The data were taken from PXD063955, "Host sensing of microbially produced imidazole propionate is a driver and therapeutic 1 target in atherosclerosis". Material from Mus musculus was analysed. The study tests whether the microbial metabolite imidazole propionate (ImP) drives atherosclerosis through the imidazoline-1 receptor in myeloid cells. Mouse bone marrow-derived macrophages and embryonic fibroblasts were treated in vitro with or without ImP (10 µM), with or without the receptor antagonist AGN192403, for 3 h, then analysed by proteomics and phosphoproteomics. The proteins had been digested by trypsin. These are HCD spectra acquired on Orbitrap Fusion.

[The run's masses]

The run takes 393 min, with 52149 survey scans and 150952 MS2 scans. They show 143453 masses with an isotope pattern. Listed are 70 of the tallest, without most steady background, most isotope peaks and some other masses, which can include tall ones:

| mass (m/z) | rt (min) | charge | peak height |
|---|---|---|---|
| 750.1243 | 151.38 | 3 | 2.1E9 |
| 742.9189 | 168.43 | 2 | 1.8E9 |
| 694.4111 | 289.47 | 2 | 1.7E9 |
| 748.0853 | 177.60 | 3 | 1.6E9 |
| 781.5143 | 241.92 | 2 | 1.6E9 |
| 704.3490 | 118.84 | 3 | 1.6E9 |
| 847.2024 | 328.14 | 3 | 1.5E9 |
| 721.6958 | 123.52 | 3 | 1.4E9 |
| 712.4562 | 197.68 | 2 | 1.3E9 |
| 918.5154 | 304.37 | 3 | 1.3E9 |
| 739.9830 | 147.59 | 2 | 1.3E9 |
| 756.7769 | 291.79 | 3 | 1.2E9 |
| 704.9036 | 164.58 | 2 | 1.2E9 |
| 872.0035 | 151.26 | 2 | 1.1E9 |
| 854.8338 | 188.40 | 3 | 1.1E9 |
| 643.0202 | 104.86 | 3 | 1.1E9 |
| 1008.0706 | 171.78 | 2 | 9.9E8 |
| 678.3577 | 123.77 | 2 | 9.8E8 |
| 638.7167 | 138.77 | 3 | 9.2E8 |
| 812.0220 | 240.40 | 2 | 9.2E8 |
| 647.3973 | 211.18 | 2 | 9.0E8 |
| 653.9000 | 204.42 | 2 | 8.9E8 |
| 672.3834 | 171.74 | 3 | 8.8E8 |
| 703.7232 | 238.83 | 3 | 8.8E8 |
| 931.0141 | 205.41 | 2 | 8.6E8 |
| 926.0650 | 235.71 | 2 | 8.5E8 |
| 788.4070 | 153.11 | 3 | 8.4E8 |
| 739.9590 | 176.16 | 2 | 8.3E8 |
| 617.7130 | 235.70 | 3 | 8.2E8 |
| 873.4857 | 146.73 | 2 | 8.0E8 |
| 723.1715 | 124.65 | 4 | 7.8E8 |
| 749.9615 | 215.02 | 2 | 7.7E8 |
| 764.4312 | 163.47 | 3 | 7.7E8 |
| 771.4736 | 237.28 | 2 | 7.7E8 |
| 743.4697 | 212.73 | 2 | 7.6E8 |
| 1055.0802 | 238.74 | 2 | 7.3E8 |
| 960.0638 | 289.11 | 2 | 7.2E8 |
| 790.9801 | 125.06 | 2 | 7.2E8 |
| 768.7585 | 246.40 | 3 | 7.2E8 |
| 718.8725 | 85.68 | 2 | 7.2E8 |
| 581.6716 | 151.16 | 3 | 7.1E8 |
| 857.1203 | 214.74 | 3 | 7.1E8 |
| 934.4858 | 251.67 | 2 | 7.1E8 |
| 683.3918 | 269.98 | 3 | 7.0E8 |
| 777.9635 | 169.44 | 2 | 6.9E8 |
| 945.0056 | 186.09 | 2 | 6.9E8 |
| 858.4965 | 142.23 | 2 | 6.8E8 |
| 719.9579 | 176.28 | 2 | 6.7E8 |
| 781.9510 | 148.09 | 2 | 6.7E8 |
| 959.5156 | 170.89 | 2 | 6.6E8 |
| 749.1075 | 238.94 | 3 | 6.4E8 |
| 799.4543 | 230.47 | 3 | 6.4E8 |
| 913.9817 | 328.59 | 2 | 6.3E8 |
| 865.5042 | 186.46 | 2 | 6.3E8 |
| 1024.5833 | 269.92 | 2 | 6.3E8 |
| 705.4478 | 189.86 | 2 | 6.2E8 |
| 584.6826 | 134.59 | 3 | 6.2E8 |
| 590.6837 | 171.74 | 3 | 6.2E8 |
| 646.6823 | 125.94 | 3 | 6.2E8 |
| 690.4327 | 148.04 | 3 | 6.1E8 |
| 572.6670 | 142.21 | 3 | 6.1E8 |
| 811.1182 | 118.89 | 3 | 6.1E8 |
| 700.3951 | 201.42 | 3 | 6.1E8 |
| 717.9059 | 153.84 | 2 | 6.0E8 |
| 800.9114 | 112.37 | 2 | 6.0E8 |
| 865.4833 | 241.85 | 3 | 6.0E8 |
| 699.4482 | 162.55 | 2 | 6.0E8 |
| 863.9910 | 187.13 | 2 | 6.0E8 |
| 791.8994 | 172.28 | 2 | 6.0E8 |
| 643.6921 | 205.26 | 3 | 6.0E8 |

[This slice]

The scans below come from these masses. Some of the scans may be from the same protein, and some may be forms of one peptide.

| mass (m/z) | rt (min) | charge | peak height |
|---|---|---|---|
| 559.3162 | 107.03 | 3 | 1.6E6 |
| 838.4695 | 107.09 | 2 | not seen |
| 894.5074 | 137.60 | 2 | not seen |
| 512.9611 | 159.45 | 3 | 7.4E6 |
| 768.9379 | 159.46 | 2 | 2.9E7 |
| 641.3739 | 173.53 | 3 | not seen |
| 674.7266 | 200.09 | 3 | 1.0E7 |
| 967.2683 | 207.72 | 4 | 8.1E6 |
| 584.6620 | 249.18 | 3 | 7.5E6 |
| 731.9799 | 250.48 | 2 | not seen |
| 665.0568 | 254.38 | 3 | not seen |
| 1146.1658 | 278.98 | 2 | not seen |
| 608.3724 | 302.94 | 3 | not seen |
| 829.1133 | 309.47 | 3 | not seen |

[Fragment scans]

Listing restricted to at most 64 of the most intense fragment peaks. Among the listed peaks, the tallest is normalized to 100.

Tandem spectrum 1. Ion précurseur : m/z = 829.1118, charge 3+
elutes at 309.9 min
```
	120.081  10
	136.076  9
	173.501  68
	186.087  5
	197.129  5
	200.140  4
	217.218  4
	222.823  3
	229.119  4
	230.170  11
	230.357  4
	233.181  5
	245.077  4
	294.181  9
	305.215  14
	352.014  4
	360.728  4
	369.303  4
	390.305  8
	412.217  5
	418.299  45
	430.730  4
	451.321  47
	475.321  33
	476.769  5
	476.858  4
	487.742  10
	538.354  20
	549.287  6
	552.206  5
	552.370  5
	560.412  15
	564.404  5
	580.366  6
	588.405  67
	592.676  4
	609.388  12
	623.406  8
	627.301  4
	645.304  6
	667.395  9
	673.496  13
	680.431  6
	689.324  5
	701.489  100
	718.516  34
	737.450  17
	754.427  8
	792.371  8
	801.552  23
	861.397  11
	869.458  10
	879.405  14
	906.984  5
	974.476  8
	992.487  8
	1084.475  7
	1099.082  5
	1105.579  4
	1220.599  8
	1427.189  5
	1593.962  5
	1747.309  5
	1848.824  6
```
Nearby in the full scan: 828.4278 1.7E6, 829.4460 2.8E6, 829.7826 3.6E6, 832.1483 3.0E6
Best match: (tmtpro)-EN(deam)GADSILDLGLLDSSEK(tmtpro)
Posterior probability: 0.98
Assigned peaks: 305.215 = cleaved tag; 451.321 = y1; 549.287 = b2; 580.366 = y2; 667.395 = y3; 754.427 = y4; 792.371 = b5; 861.397 = b6-H2O; 869.458 = y5; 879.405 = b6; 974.476 = b7-H2O; 992.487 = b7; 1105.579 = b8; 1220.599 = b9

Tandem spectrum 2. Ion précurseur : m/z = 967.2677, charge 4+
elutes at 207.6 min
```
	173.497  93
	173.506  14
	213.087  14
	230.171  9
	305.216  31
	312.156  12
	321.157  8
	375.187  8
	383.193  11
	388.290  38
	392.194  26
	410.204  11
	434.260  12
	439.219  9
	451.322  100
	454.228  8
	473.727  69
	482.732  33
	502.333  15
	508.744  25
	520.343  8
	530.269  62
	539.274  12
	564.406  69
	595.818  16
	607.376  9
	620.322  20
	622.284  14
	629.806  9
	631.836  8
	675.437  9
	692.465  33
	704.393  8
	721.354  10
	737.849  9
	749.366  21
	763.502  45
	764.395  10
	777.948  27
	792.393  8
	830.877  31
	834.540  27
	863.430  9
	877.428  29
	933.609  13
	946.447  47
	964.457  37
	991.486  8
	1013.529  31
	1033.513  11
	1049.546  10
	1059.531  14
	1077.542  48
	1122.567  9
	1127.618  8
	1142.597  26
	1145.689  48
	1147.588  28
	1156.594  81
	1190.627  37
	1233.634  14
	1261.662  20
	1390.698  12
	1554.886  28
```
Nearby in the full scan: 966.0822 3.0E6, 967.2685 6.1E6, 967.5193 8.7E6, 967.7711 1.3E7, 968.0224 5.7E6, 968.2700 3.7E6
Best match: (tmtpro)-EGEEQSLLAEEADSSK(tmtpro)PGPSAPDVAAQLK(tmtpro)
Posterior probability: 0.99
Assigned peaks: 213.087 = int(PD); 305.216 = cleaved tag; 312.156 = int(PDV); 383.193 = int(APDV); 410.204 = int(PGPSA); 434.260 = b1; 451.322 = y1; 454.228 = int(PDVAA); 502.333 = int(SK(tmtpro)-H2O); 520.343 = int(SK(tmtpro)); 564.406 = y2; 607.376 = int(SSK(tmtpro)); 620.322 = b3; 675.437 = y3-NH3; 692.465 = y3; 749.366 = b4; 763.502 = y4; 777.948 = y13++; 834.540 = y5; 877.428 = b5; 933.609 = y6; 946.447 = b6-H2O; 964.457 = b6; 1049.546 = a7; 1059.531 = b7-H2O; 1077.542 = b7; 1145.689 = y8; 1147.588 = b16-H2O++; 1156.594 = b16++; 1190.627 = b8; 1233.634 = b18++; 1261.662 = b9; 1390.698 = b10; 1554.886 = y13

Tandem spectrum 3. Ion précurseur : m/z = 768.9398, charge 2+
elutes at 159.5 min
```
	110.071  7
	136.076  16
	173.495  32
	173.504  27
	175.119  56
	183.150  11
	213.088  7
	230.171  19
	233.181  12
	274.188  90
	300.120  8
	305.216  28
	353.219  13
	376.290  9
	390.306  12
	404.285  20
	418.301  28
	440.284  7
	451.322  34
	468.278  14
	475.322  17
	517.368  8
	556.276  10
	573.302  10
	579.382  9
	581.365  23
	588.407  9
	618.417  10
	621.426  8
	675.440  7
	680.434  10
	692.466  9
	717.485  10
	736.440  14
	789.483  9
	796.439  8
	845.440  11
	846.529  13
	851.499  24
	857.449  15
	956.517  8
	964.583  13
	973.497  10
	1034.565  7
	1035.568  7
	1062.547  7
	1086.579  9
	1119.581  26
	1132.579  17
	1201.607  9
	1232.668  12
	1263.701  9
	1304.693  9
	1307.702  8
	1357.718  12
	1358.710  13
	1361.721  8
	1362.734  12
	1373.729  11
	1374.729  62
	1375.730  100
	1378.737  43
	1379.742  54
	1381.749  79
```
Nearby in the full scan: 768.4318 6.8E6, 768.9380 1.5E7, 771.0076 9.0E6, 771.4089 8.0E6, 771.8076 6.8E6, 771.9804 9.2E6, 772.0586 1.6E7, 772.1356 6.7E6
Best match: (tmtpro)-IYVGNLPSDVR
Posterior probability: 0.99
Assigned peaks: 136.076 = Imm-Y; 175.119 = y1; 274.188 = y2; 300.120 = int(PSD); 305.216 = cleaved tag; 390.306 = a1; 418.301 = b1; 556.276 = y5-NH3; 573.302 = y5; 581.365 = b2; 680.434 = b3; 851.499 = b5; 857.449 = y8; 956.517 = y9; 964.583 = b6; 1119.581 = y10; 1263.701 = b9
Likely interfering peptide: (tmtpro)-VALSNMNVIDR/2 at m/z 768.43, with 475.322 = b2; 588.407 = b3; 675.440 = b4; 789.483 = b5; 1034.565 = b7; 1132.579 = y10

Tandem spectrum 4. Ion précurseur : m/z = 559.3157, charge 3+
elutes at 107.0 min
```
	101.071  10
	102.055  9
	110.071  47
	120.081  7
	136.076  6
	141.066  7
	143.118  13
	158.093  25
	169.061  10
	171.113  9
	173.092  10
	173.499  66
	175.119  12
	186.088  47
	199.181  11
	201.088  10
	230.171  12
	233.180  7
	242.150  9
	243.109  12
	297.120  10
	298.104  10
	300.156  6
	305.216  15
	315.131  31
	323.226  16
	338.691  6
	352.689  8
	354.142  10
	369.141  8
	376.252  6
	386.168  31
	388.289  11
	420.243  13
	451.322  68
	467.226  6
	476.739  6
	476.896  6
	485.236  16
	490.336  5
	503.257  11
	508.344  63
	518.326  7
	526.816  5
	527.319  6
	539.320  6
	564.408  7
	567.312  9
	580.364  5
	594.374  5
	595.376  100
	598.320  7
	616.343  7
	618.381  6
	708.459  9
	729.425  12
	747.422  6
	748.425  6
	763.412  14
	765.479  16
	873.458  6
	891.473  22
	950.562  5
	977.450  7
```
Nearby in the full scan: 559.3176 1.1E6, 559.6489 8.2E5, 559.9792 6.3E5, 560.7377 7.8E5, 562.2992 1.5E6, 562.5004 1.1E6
Best match: NAEAVLQGQGLSGK(tmtpro)
Posterior probability: 0.99
Assigned peaks: 101.071 = Imm-Q; 102.055 = Imm-E; 143.118 = int(AV-CO); 158.093 = a2; 169.061 = b2-NH3; 171.113 = int(AV); 173.092 = int(AE-CO); 186.088 = b2; 201.088 = int(AE); 242.150 = int(LQ); 243.109 = int(GQG); 297.120 = b3-H2O; 298.104 = b3-NH3; 300.156 = int(EAV); 305.216 = cleaved tag; 315.131 = b3; 369.141 = b4-NH3; 386.168 = b4; 451.322 = y1; 467.226 = b5-H2O; 485.236 = b5; 490.336 = y2-H2O; 508.344 = y2; 595.376 = y3; 598.320 = b6; 708.459 = y4; 765.479 = y5; 950.562 = y7

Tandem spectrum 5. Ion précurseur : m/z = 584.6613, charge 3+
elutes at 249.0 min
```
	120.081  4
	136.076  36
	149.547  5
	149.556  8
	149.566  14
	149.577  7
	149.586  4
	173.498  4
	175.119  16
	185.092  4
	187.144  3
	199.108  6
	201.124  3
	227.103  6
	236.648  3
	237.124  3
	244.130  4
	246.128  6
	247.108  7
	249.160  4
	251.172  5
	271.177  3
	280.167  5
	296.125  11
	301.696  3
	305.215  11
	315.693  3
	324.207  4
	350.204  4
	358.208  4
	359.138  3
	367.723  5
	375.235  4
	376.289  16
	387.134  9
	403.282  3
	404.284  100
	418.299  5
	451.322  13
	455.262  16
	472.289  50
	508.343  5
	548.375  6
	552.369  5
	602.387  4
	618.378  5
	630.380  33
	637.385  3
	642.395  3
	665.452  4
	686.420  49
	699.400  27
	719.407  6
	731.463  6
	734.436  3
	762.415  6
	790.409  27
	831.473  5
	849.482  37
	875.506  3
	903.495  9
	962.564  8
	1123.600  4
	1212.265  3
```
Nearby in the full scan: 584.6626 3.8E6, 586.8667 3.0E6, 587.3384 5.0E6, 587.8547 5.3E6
Best match: (tmtpro)-VPEC(cam)LYTLPSLR
Posterior probability: 0.99
Assigned peaks: 136.076 = Imm-Y; 175.119 = y1; 185.092 = int(PS); 199.108 = int(PE-CO); 201.124 = int(SL); 227.103 = int(PE); 236.648 = y4++; 271.177 = y2-NH3; 305.215 = cleaved tag; 358.208 = y3-NH3; 375.235 = y3; 376.289 = a1; 387.134 = int(PEC(cam)); 404.284 = b1; 455.262 = y4-NH3; 472.289 = y4; 602.387 = a3; 630.380 = b3; 686.420 = y6; 762.415 = a4; 790.409 = b4; 831.473 = y7-H2O; 849.482 = y7; 903.495 = b5; 962.564 = y8

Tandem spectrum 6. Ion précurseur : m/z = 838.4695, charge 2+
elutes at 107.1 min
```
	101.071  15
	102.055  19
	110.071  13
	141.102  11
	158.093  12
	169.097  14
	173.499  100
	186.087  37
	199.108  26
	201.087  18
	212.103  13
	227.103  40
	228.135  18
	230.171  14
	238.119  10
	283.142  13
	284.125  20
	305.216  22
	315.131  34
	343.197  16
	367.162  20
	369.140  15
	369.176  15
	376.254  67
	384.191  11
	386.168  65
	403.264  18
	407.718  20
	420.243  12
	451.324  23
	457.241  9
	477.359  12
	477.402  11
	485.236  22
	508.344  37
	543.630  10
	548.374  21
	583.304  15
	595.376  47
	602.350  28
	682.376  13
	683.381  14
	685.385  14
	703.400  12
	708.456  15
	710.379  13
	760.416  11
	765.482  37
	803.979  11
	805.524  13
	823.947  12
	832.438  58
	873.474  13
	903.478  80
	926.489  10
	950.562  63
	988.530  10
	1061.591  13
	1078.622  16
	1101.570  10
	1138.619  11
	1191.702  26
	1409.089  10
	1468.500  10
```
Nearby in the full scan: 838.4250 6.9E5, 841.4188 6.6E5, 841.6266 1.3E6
The same neutral mass as scan 4, in a different charge state and at about the same time. Recurring here: that scan's b4, b5, y1, y2, y3, y4, y5 and y7.
Best match: NAEAVLQGQGLSGK(tmtpro)
Posterior probability: 0.99
Assigned peaks: 101.071 = Imm-Q; 102.055 = Imm-E; 158.093 = a2; 186.087 = b2; 305.216 = cleaved tag; 315.131 = b3; 369.140 = b4-NH3; 386.168 = b4; 451.324 = y1; 457.241 = a5; 485.236 = b5; 508.344 = y2; 595.376 = y3; 708.456 = y4; 765.482 = y5; 950.562 = y7; 1061.591 = y8-NH3; 1078.622 = y8; 1191.702 = y9

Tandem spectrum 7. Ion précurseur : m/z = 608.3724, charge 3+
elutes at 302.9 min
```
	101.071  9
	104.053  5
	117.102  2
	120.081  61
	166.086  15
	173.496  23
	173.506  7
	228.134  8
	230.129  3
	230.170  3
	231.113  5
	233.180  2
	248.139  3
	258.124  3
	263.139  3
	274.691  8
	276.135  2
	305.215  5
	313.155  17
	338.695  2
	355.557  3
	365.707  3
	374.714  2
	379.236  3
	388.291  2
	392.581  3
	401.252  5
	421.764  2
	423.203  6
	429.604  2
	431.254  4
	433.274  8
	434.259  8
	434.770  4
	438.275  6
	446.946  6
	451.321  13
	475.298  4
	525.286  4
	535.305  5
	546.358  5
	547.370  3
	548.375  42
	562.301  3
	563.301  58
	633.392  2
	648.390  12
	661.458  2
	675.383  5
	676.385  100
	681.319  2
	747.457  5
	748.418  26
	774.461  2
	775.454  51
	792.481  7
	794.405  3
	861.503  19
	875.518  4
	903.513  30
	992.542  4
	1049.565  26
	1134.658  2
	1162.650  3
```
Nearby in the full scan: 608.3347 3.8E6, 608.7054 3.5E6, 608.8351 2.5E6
Best match: (tmtpro)-QISDLMGLIPK(tmtpro)
Posterior probability: 0.99
Assigned peaks: 101.071 = Imm-Q; 104.053 = Imm-M; 274.691 = y2++; 305.215 = cleaved tag; 433.274 = b1; 451.321 = y1; 546.358 = b2; 548.375 = y2; 633.392 = b3; 661.458 = y3; 748.418 = b4; 861.503 = b5; 992.542 = b6; 1049.565 = b7; 1134.658 = a8; 1162.650 = b8

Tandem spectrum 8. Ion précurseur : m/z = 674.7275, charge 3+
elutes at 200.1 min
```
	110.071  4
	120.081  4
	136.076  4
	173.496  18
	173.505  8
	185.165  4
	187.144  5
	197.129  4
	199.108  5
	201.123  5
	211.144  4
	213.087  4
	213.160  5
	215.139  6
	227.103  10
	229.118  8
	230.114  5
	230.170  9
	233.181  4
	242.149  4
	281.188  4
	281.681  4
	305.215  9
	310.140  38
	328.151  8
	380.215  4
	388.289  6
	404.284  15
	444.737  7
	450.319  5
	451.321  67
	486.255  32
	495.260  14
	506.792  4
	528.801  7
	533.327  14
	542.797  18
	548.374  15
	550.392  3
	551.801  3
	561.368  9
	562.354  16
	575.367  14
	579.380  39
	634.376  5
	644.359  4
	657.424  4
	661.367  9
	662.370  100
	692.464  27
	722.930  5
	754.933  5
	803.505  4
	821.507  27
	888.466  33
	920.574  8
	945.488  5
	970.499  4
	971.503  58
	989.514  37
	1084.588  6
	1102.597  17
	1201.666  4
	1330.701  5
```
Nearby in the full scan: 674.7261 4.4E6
Best match: (tmtpro)-VEEPETLVELQK(tmtpro)
Posterior probability: 0.99
Assigned peaks: 185.165 = int(LV-CO); 187.144 = int(TL-CO); 197.129 = int(TL-H2O); 199.108 = int(EP-CO); 201.123 = int(VE-CO); 213.160 = int(LV); 215.139 = int(TL); 227.103 = int(EP); 229.118 = int(VE); 242.149 = int(LQ); 281.681 = y2-NH3++; 305.215 = cleaved tag; 310.140 = int(PET-H2O); 328.151 = int(PET); 404.284 = b1; 451.321 = y1; 533.327 = b2; 561.368 = y2-H2O; 562.354 = y2-NH3; 579.380 = y2; 634.376 = a3; 644.359 = b3-H2O; 662.370 = b3; 692.464 = y3; 803.505 = y4-H2O; 821.507 = y4; 888.466 = b5; 920.574 = y5; 971.503 = b6-H2O; 989.514 = b6; 1084.588 = b7-H2O; 1102.597 = b7; 1201.666 = b8; 1330.701 = b9

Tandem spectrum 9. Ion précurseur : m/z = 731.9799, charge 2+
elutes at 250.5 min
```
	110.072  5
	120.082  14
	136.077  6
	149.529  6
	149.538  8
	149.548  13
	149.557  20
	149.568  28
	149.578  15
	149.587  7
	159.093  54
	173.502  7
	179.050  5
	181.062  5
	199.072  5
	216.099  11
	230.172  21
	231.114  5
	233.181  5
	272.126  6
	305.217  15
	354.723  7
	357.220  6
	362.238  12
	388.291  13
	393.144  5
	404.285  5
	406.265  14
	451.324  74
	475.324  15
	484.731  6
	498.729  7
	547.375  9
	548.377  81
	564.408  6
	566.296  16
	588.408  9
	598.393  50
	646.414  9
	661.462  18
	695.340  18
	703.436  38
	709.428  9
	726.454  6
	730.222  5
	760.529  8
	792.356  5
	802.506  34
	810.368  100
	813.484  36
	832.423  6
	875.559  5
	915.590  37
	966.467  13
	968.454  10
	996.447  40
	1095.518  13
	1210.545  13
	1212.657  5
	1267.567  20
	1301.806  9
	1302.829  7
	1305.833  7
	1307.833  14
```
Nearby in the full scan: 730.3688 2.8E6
Best match: (tmtpro)-GLLDVLPK(tmtpro)
Posterior probability: 0.99
Assigned peaks: 305.217 = cleaved tag; 362.238 = b1; 451.324 = y1; 475.324 = b2; 548.377 = y2; 588.408 = b3; 661.462 = y3; 703.436 = b4; 760.529 = y4; 802.506 = b5; 875.559 = y5; 915.590 = b6

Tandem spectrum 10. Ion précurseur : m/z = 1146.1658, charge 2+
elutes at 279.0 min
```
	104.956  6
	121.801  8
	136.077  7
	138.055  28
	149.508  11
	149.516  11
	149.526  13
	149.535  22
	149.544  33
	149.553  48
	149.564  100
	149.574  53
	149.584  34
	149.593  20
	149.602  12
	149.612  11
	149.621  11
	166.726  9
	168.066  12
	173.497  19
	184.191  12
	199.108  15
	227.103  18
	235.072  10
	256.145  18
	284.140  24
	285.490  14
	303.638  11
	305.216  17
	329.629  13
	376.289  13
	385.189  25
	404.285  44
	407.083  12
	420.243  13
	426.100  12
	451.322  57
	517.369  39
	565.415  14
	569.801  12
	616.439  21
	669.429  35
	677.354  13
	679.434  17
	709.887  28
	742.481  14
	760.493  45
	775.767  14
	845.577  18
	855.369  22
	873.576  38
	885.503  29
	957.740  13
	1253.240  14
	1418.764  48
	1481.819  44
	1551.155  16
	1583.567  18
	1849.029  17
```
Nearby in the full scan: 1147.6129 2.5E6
Best match: (tmtpro)-VLVSGLPPSGSWQDLK(tmtpro)
Posterior probability: 0.90
Assigned peaks: 305.216 = cleaved tag; 376.289 = a1; 404.285 = b1; 451.322 = y1; 517.369 = b2; 616.439 = b3; 679.434 = y3; 709.887 = y10++; 742.481 = b5-H2O; 760.493 = b5; 845.577 = a6; 873.576 = b6; 1418.764 = y10

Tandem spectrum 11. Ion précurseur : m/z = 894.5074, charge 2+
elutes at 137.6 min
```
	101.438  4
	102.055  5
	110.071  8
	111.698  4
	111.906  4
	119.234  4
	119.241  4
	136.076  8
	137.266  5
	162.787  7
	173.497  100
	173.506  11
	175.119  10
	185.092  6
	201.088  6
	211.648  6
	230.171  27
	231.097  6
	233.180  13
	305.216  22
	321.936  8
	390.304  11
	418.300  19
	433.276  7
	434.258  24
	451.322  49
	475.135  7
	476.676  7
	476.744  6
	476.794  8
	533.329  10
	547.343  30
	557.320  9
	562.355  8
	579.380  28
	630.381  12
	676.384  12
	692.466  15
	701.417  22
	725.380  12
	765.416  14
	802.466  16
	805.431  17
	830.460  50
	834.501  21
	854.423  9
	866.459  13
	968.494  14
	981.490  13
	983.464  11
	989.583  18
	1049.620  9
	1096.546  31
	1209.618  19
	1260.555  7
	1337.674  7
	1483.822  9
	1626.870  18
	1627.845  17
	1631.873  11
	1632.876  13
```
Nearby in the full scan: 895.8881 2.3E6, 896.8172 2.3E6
Best match: (tmtpro)-LEEEYQIQK(tmtpro)
Posterior probability: 0.99
Assigned peaks: 102.055 = Imm-E; 136.076 = Imm-Y; 305.216 = cleaved tag; 390.304 = a1; 418.300 = b1; 451.322 = y1; 547.343 = b2; 562.355 = y2-NH3; 579.380 = y2; 676.384 = b3; 692.466 = y3; 805.431 = b4; 968.494 = b5; 1096.546 = b6

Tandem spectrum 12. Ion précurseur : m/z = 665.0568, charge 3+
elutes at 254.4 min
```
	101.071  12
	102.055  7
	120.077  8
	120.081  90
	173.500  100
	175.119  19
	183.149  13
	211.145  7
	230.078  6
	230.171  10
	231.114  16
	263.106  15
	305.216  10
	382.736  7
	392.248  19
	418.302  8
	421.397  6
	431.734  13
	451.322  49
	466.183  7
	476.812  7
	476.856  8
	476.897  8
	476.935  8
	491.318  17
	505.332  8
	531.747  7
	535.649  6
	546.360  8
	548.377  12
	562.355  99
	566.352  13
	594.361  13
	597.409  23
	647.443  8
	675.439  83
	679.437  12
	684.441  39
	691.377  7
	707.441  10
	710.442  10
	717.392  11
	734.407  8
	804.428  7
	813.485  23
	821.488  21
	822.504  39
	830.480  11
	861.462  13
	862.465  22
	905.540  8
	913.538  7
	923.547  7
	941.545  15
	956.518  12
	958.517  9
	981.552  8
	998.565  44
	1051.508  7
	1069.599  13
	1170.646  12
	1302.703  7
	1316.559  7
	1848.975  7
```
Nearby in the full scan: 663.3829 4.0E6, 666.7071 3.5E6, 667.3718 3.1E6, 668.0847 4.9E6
Best match: (tmtpro)-SVAIFTAGQESPIVLR as its M+1 isotope
Posterior probability: 0.99
Assigned peaks: 101.071 = Imm-Q; 102.055 = Imm-E; 120.081 = Imm-F; 175.119 = y1; 183.149 = int(PI-CO); 211.145 = int(PI); 305.216 = cleaved tag; 392.248 = b1; 491.318 = b2; 562.355 = b3; 597.409 = y5; 647.443 = a4; 675.439 = b4; 684.441 = y6; 813.485 = y7; 822.504 = b5; 905.540 = b6-H2O; 923.547 = b6; 941.545 = y8; 981.552 = y9-NH3; 998.565 = y9; 1069.599 = y10; 1170.646 = y11

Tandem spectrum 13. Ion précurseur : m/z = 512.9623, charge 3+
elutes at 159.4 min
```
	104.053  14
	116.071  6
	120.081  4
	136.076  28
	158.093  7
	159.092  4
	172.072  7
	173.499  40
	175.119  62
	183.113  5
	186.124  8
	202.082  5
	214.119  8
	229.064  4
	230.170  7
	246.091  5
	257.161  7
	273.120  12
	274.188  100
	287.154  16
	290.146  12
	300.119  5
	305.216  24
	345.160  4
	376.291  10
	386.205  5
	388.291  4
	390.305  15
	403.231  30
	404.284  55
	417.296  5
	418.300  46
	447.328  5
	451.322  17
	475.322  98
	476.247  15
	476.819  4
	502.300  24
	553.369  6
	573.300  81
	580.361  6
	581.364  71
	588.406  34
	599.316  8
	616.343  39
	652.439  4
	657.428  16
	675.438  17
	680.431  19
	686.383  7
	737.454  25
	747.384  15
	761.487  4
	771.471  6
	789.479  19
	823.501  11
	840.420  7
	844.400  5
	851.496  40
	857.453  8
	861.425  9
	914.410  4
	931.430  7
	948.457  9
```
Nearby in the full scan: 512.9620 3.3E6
Same neutral mass as scan 3, in a different charge state and at about the same time. Shared peaks include that scan's b1, b2, b3, b5, y1, y2, y5 and y8.
Best match: (tmtpro)-IYVGNLPSDVR
Posterior probability: 0.99
Assigned peaks: 136.076 = Imm-Y; 158.093 = y1-NH3; 172.072 = int(GN); 175.119 = y1; 257.161 = y2-NH3; 274.188 = y2; 287.154 = y5++; 300.119 = int(PSD); 305.216 = cleaved tag; 390.305 = a1; 418.300 = b1; 476.247 = y4; 553.369 = a2; 573.300 = y5; 581.364 = b2; 652.439 = a3; 680.431 = b3; 686.383 = y6; 737.454 = b4; 823.501 = a5; 840.420 = y8-NH3; 851.496 = b5; 857.453 = y8
Likely interfering peptide: (tmtpro)-VALSNMNVIDR/3 at m/z 512.62, with 290.146 = y2; 403.231 = y3; 475.322 = b2; 502.300 = y4; 588.406 = b3; 616.343 = y5; 675.438 = b4; 747.384 = y6; 789.479 = b5; 861.425 = y7; 948.457 = y8

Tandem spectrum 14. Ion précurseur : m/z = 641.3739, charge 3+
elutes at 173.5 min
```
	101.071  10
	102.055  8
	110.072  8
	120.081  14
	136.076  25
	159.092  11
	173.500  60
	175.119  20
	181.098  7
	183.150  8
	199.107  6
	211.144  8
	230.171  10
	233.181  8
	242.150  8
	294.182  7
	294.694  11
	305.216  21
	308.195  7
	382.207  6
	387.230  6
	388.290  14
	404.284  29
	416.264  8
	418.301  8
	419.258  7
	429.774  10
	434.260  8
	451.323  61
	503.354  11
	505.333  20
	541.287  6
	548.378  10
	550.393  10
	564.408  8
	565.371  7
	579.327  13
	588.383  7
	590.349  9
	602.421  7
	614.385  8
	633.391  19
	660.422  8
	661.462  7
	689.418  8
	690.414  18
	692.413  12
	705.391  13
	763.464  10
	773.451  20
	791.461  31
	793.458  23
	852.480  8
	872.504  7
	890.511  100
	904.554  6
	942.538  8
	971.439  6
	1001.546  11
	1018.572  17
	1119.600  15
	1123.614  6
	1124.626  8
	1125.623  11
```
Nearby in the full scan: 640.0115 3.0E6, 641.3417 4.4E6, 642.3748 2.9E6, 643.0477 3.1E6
Best match: (tmtpro)-VTQGTLQPTLYQIR
Posterior probability: 0.99
Assigned peaks: 101.071 = Imm-Q; 136.076 = Imm-Y; 175.119 = y1; 181.098 = int(PT-H2O); 199.107 = int(PT); 242.150 = int(LQ); 305.216 = cleaved tag; 404.284 = b1; 416.264 = y3; 505.333 = b2; 579.327 = y4; 633.391 = b3; 690.414 = b4; 692.413 = y5; 763.464 = a5; 773.451 = b5-H2O; 791.461 = b5; 793.458 = y6; 872.504 = y7-H2O; 890.511 = y7; 904.554 = b6; 1001.546 = y8-NH3; 1018.572 = y8

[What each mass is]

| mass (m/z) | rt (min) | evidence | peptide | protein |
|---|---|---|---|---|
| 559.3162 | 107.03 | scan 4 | NAEAVLQGQGLSGK(tmtpro) | Flii |
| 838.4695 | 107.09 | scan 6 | NAEAVLQGQGLSGK(tmtpro) | Flii |
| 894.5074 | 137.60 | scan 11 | (tmtpro)-LEEEYQIQK(tmtpro) | Atpaf2 |
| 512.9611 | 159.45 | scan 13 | (tmtpro)-IYVGNLPSDVR | Srsf9 |
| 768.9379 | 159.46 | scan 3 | (tmtpro)-IYVGNLPSDVR | Srsf9 |
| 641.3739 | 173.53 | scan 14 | (tmtpro)-VTQGTLQPTLYQIR | Flii |
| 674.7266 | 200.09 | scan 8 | (tmtpro)-VEEPETLVELQK(tmtpro) | Atpaf2 |
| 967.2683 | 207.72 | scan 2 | (tmtpro)-EGEEQSLLAEEADSSK(tmtpro)PGPSAPDVAAQLK(tmtpro) | Ubr5 |
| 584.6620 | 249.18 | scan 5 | (tmtpro)-VPEC(cam)LYTLPSLR | Flii |
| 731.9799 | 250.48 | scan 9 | (tmtpro)-GLLDVLPK(tmtpro) | Ubr5 |
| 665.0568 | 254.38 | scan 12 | (tmtpro)-SVAIFTAGQESPIVLR as its M+1 isotope | Ubr5 |
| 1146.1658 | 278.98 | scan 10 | (tmtpro)-VLVSGLPPSGSWQDLK(tmtpro) | Srsf9 |
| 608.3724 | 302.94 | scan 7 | (tmtpro)-QISDLMGLIPK(tmtpro) | Ubr5 |
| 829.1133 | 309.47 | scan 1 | (tmtpro)-EN(deam)GADSILDLGLLDSSEK(tmtpro) | Ubr5 |

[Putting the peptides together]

- Scans 1, 2, 7, 9 and 12: 5 peptides of E3 ubiquitin-protein ligase UBR5 (Ubr5, Q80TP3). These scans cover residues 792-807, 1788-1798, 2115-2143, 2449-2466 and 2650-2657 of its 2792 residues.
- Scans 3, 10 and 13: 2 peptides of Serine/arginine-rich splicing factor 9 (Srsf9, Q9D0B0). These scans cover residues 17-27 and 114-129 of its 222 residues.
- Scans 4, 5, 6 and 14: 3 peptides of Protein flightless-1 homolog (Flii, Q9JJ28). These scans cover residues 238-249, 849-862 and 1049-1062 of its 1271 residues.
- Scans 8 and 11: 2 peptides of ATP synthase mitochondrial F1 complex assembly factor 2 (Atpaf2, Q91YY4). These scans cover residues 144-155 and 239-247 of its 289 residues.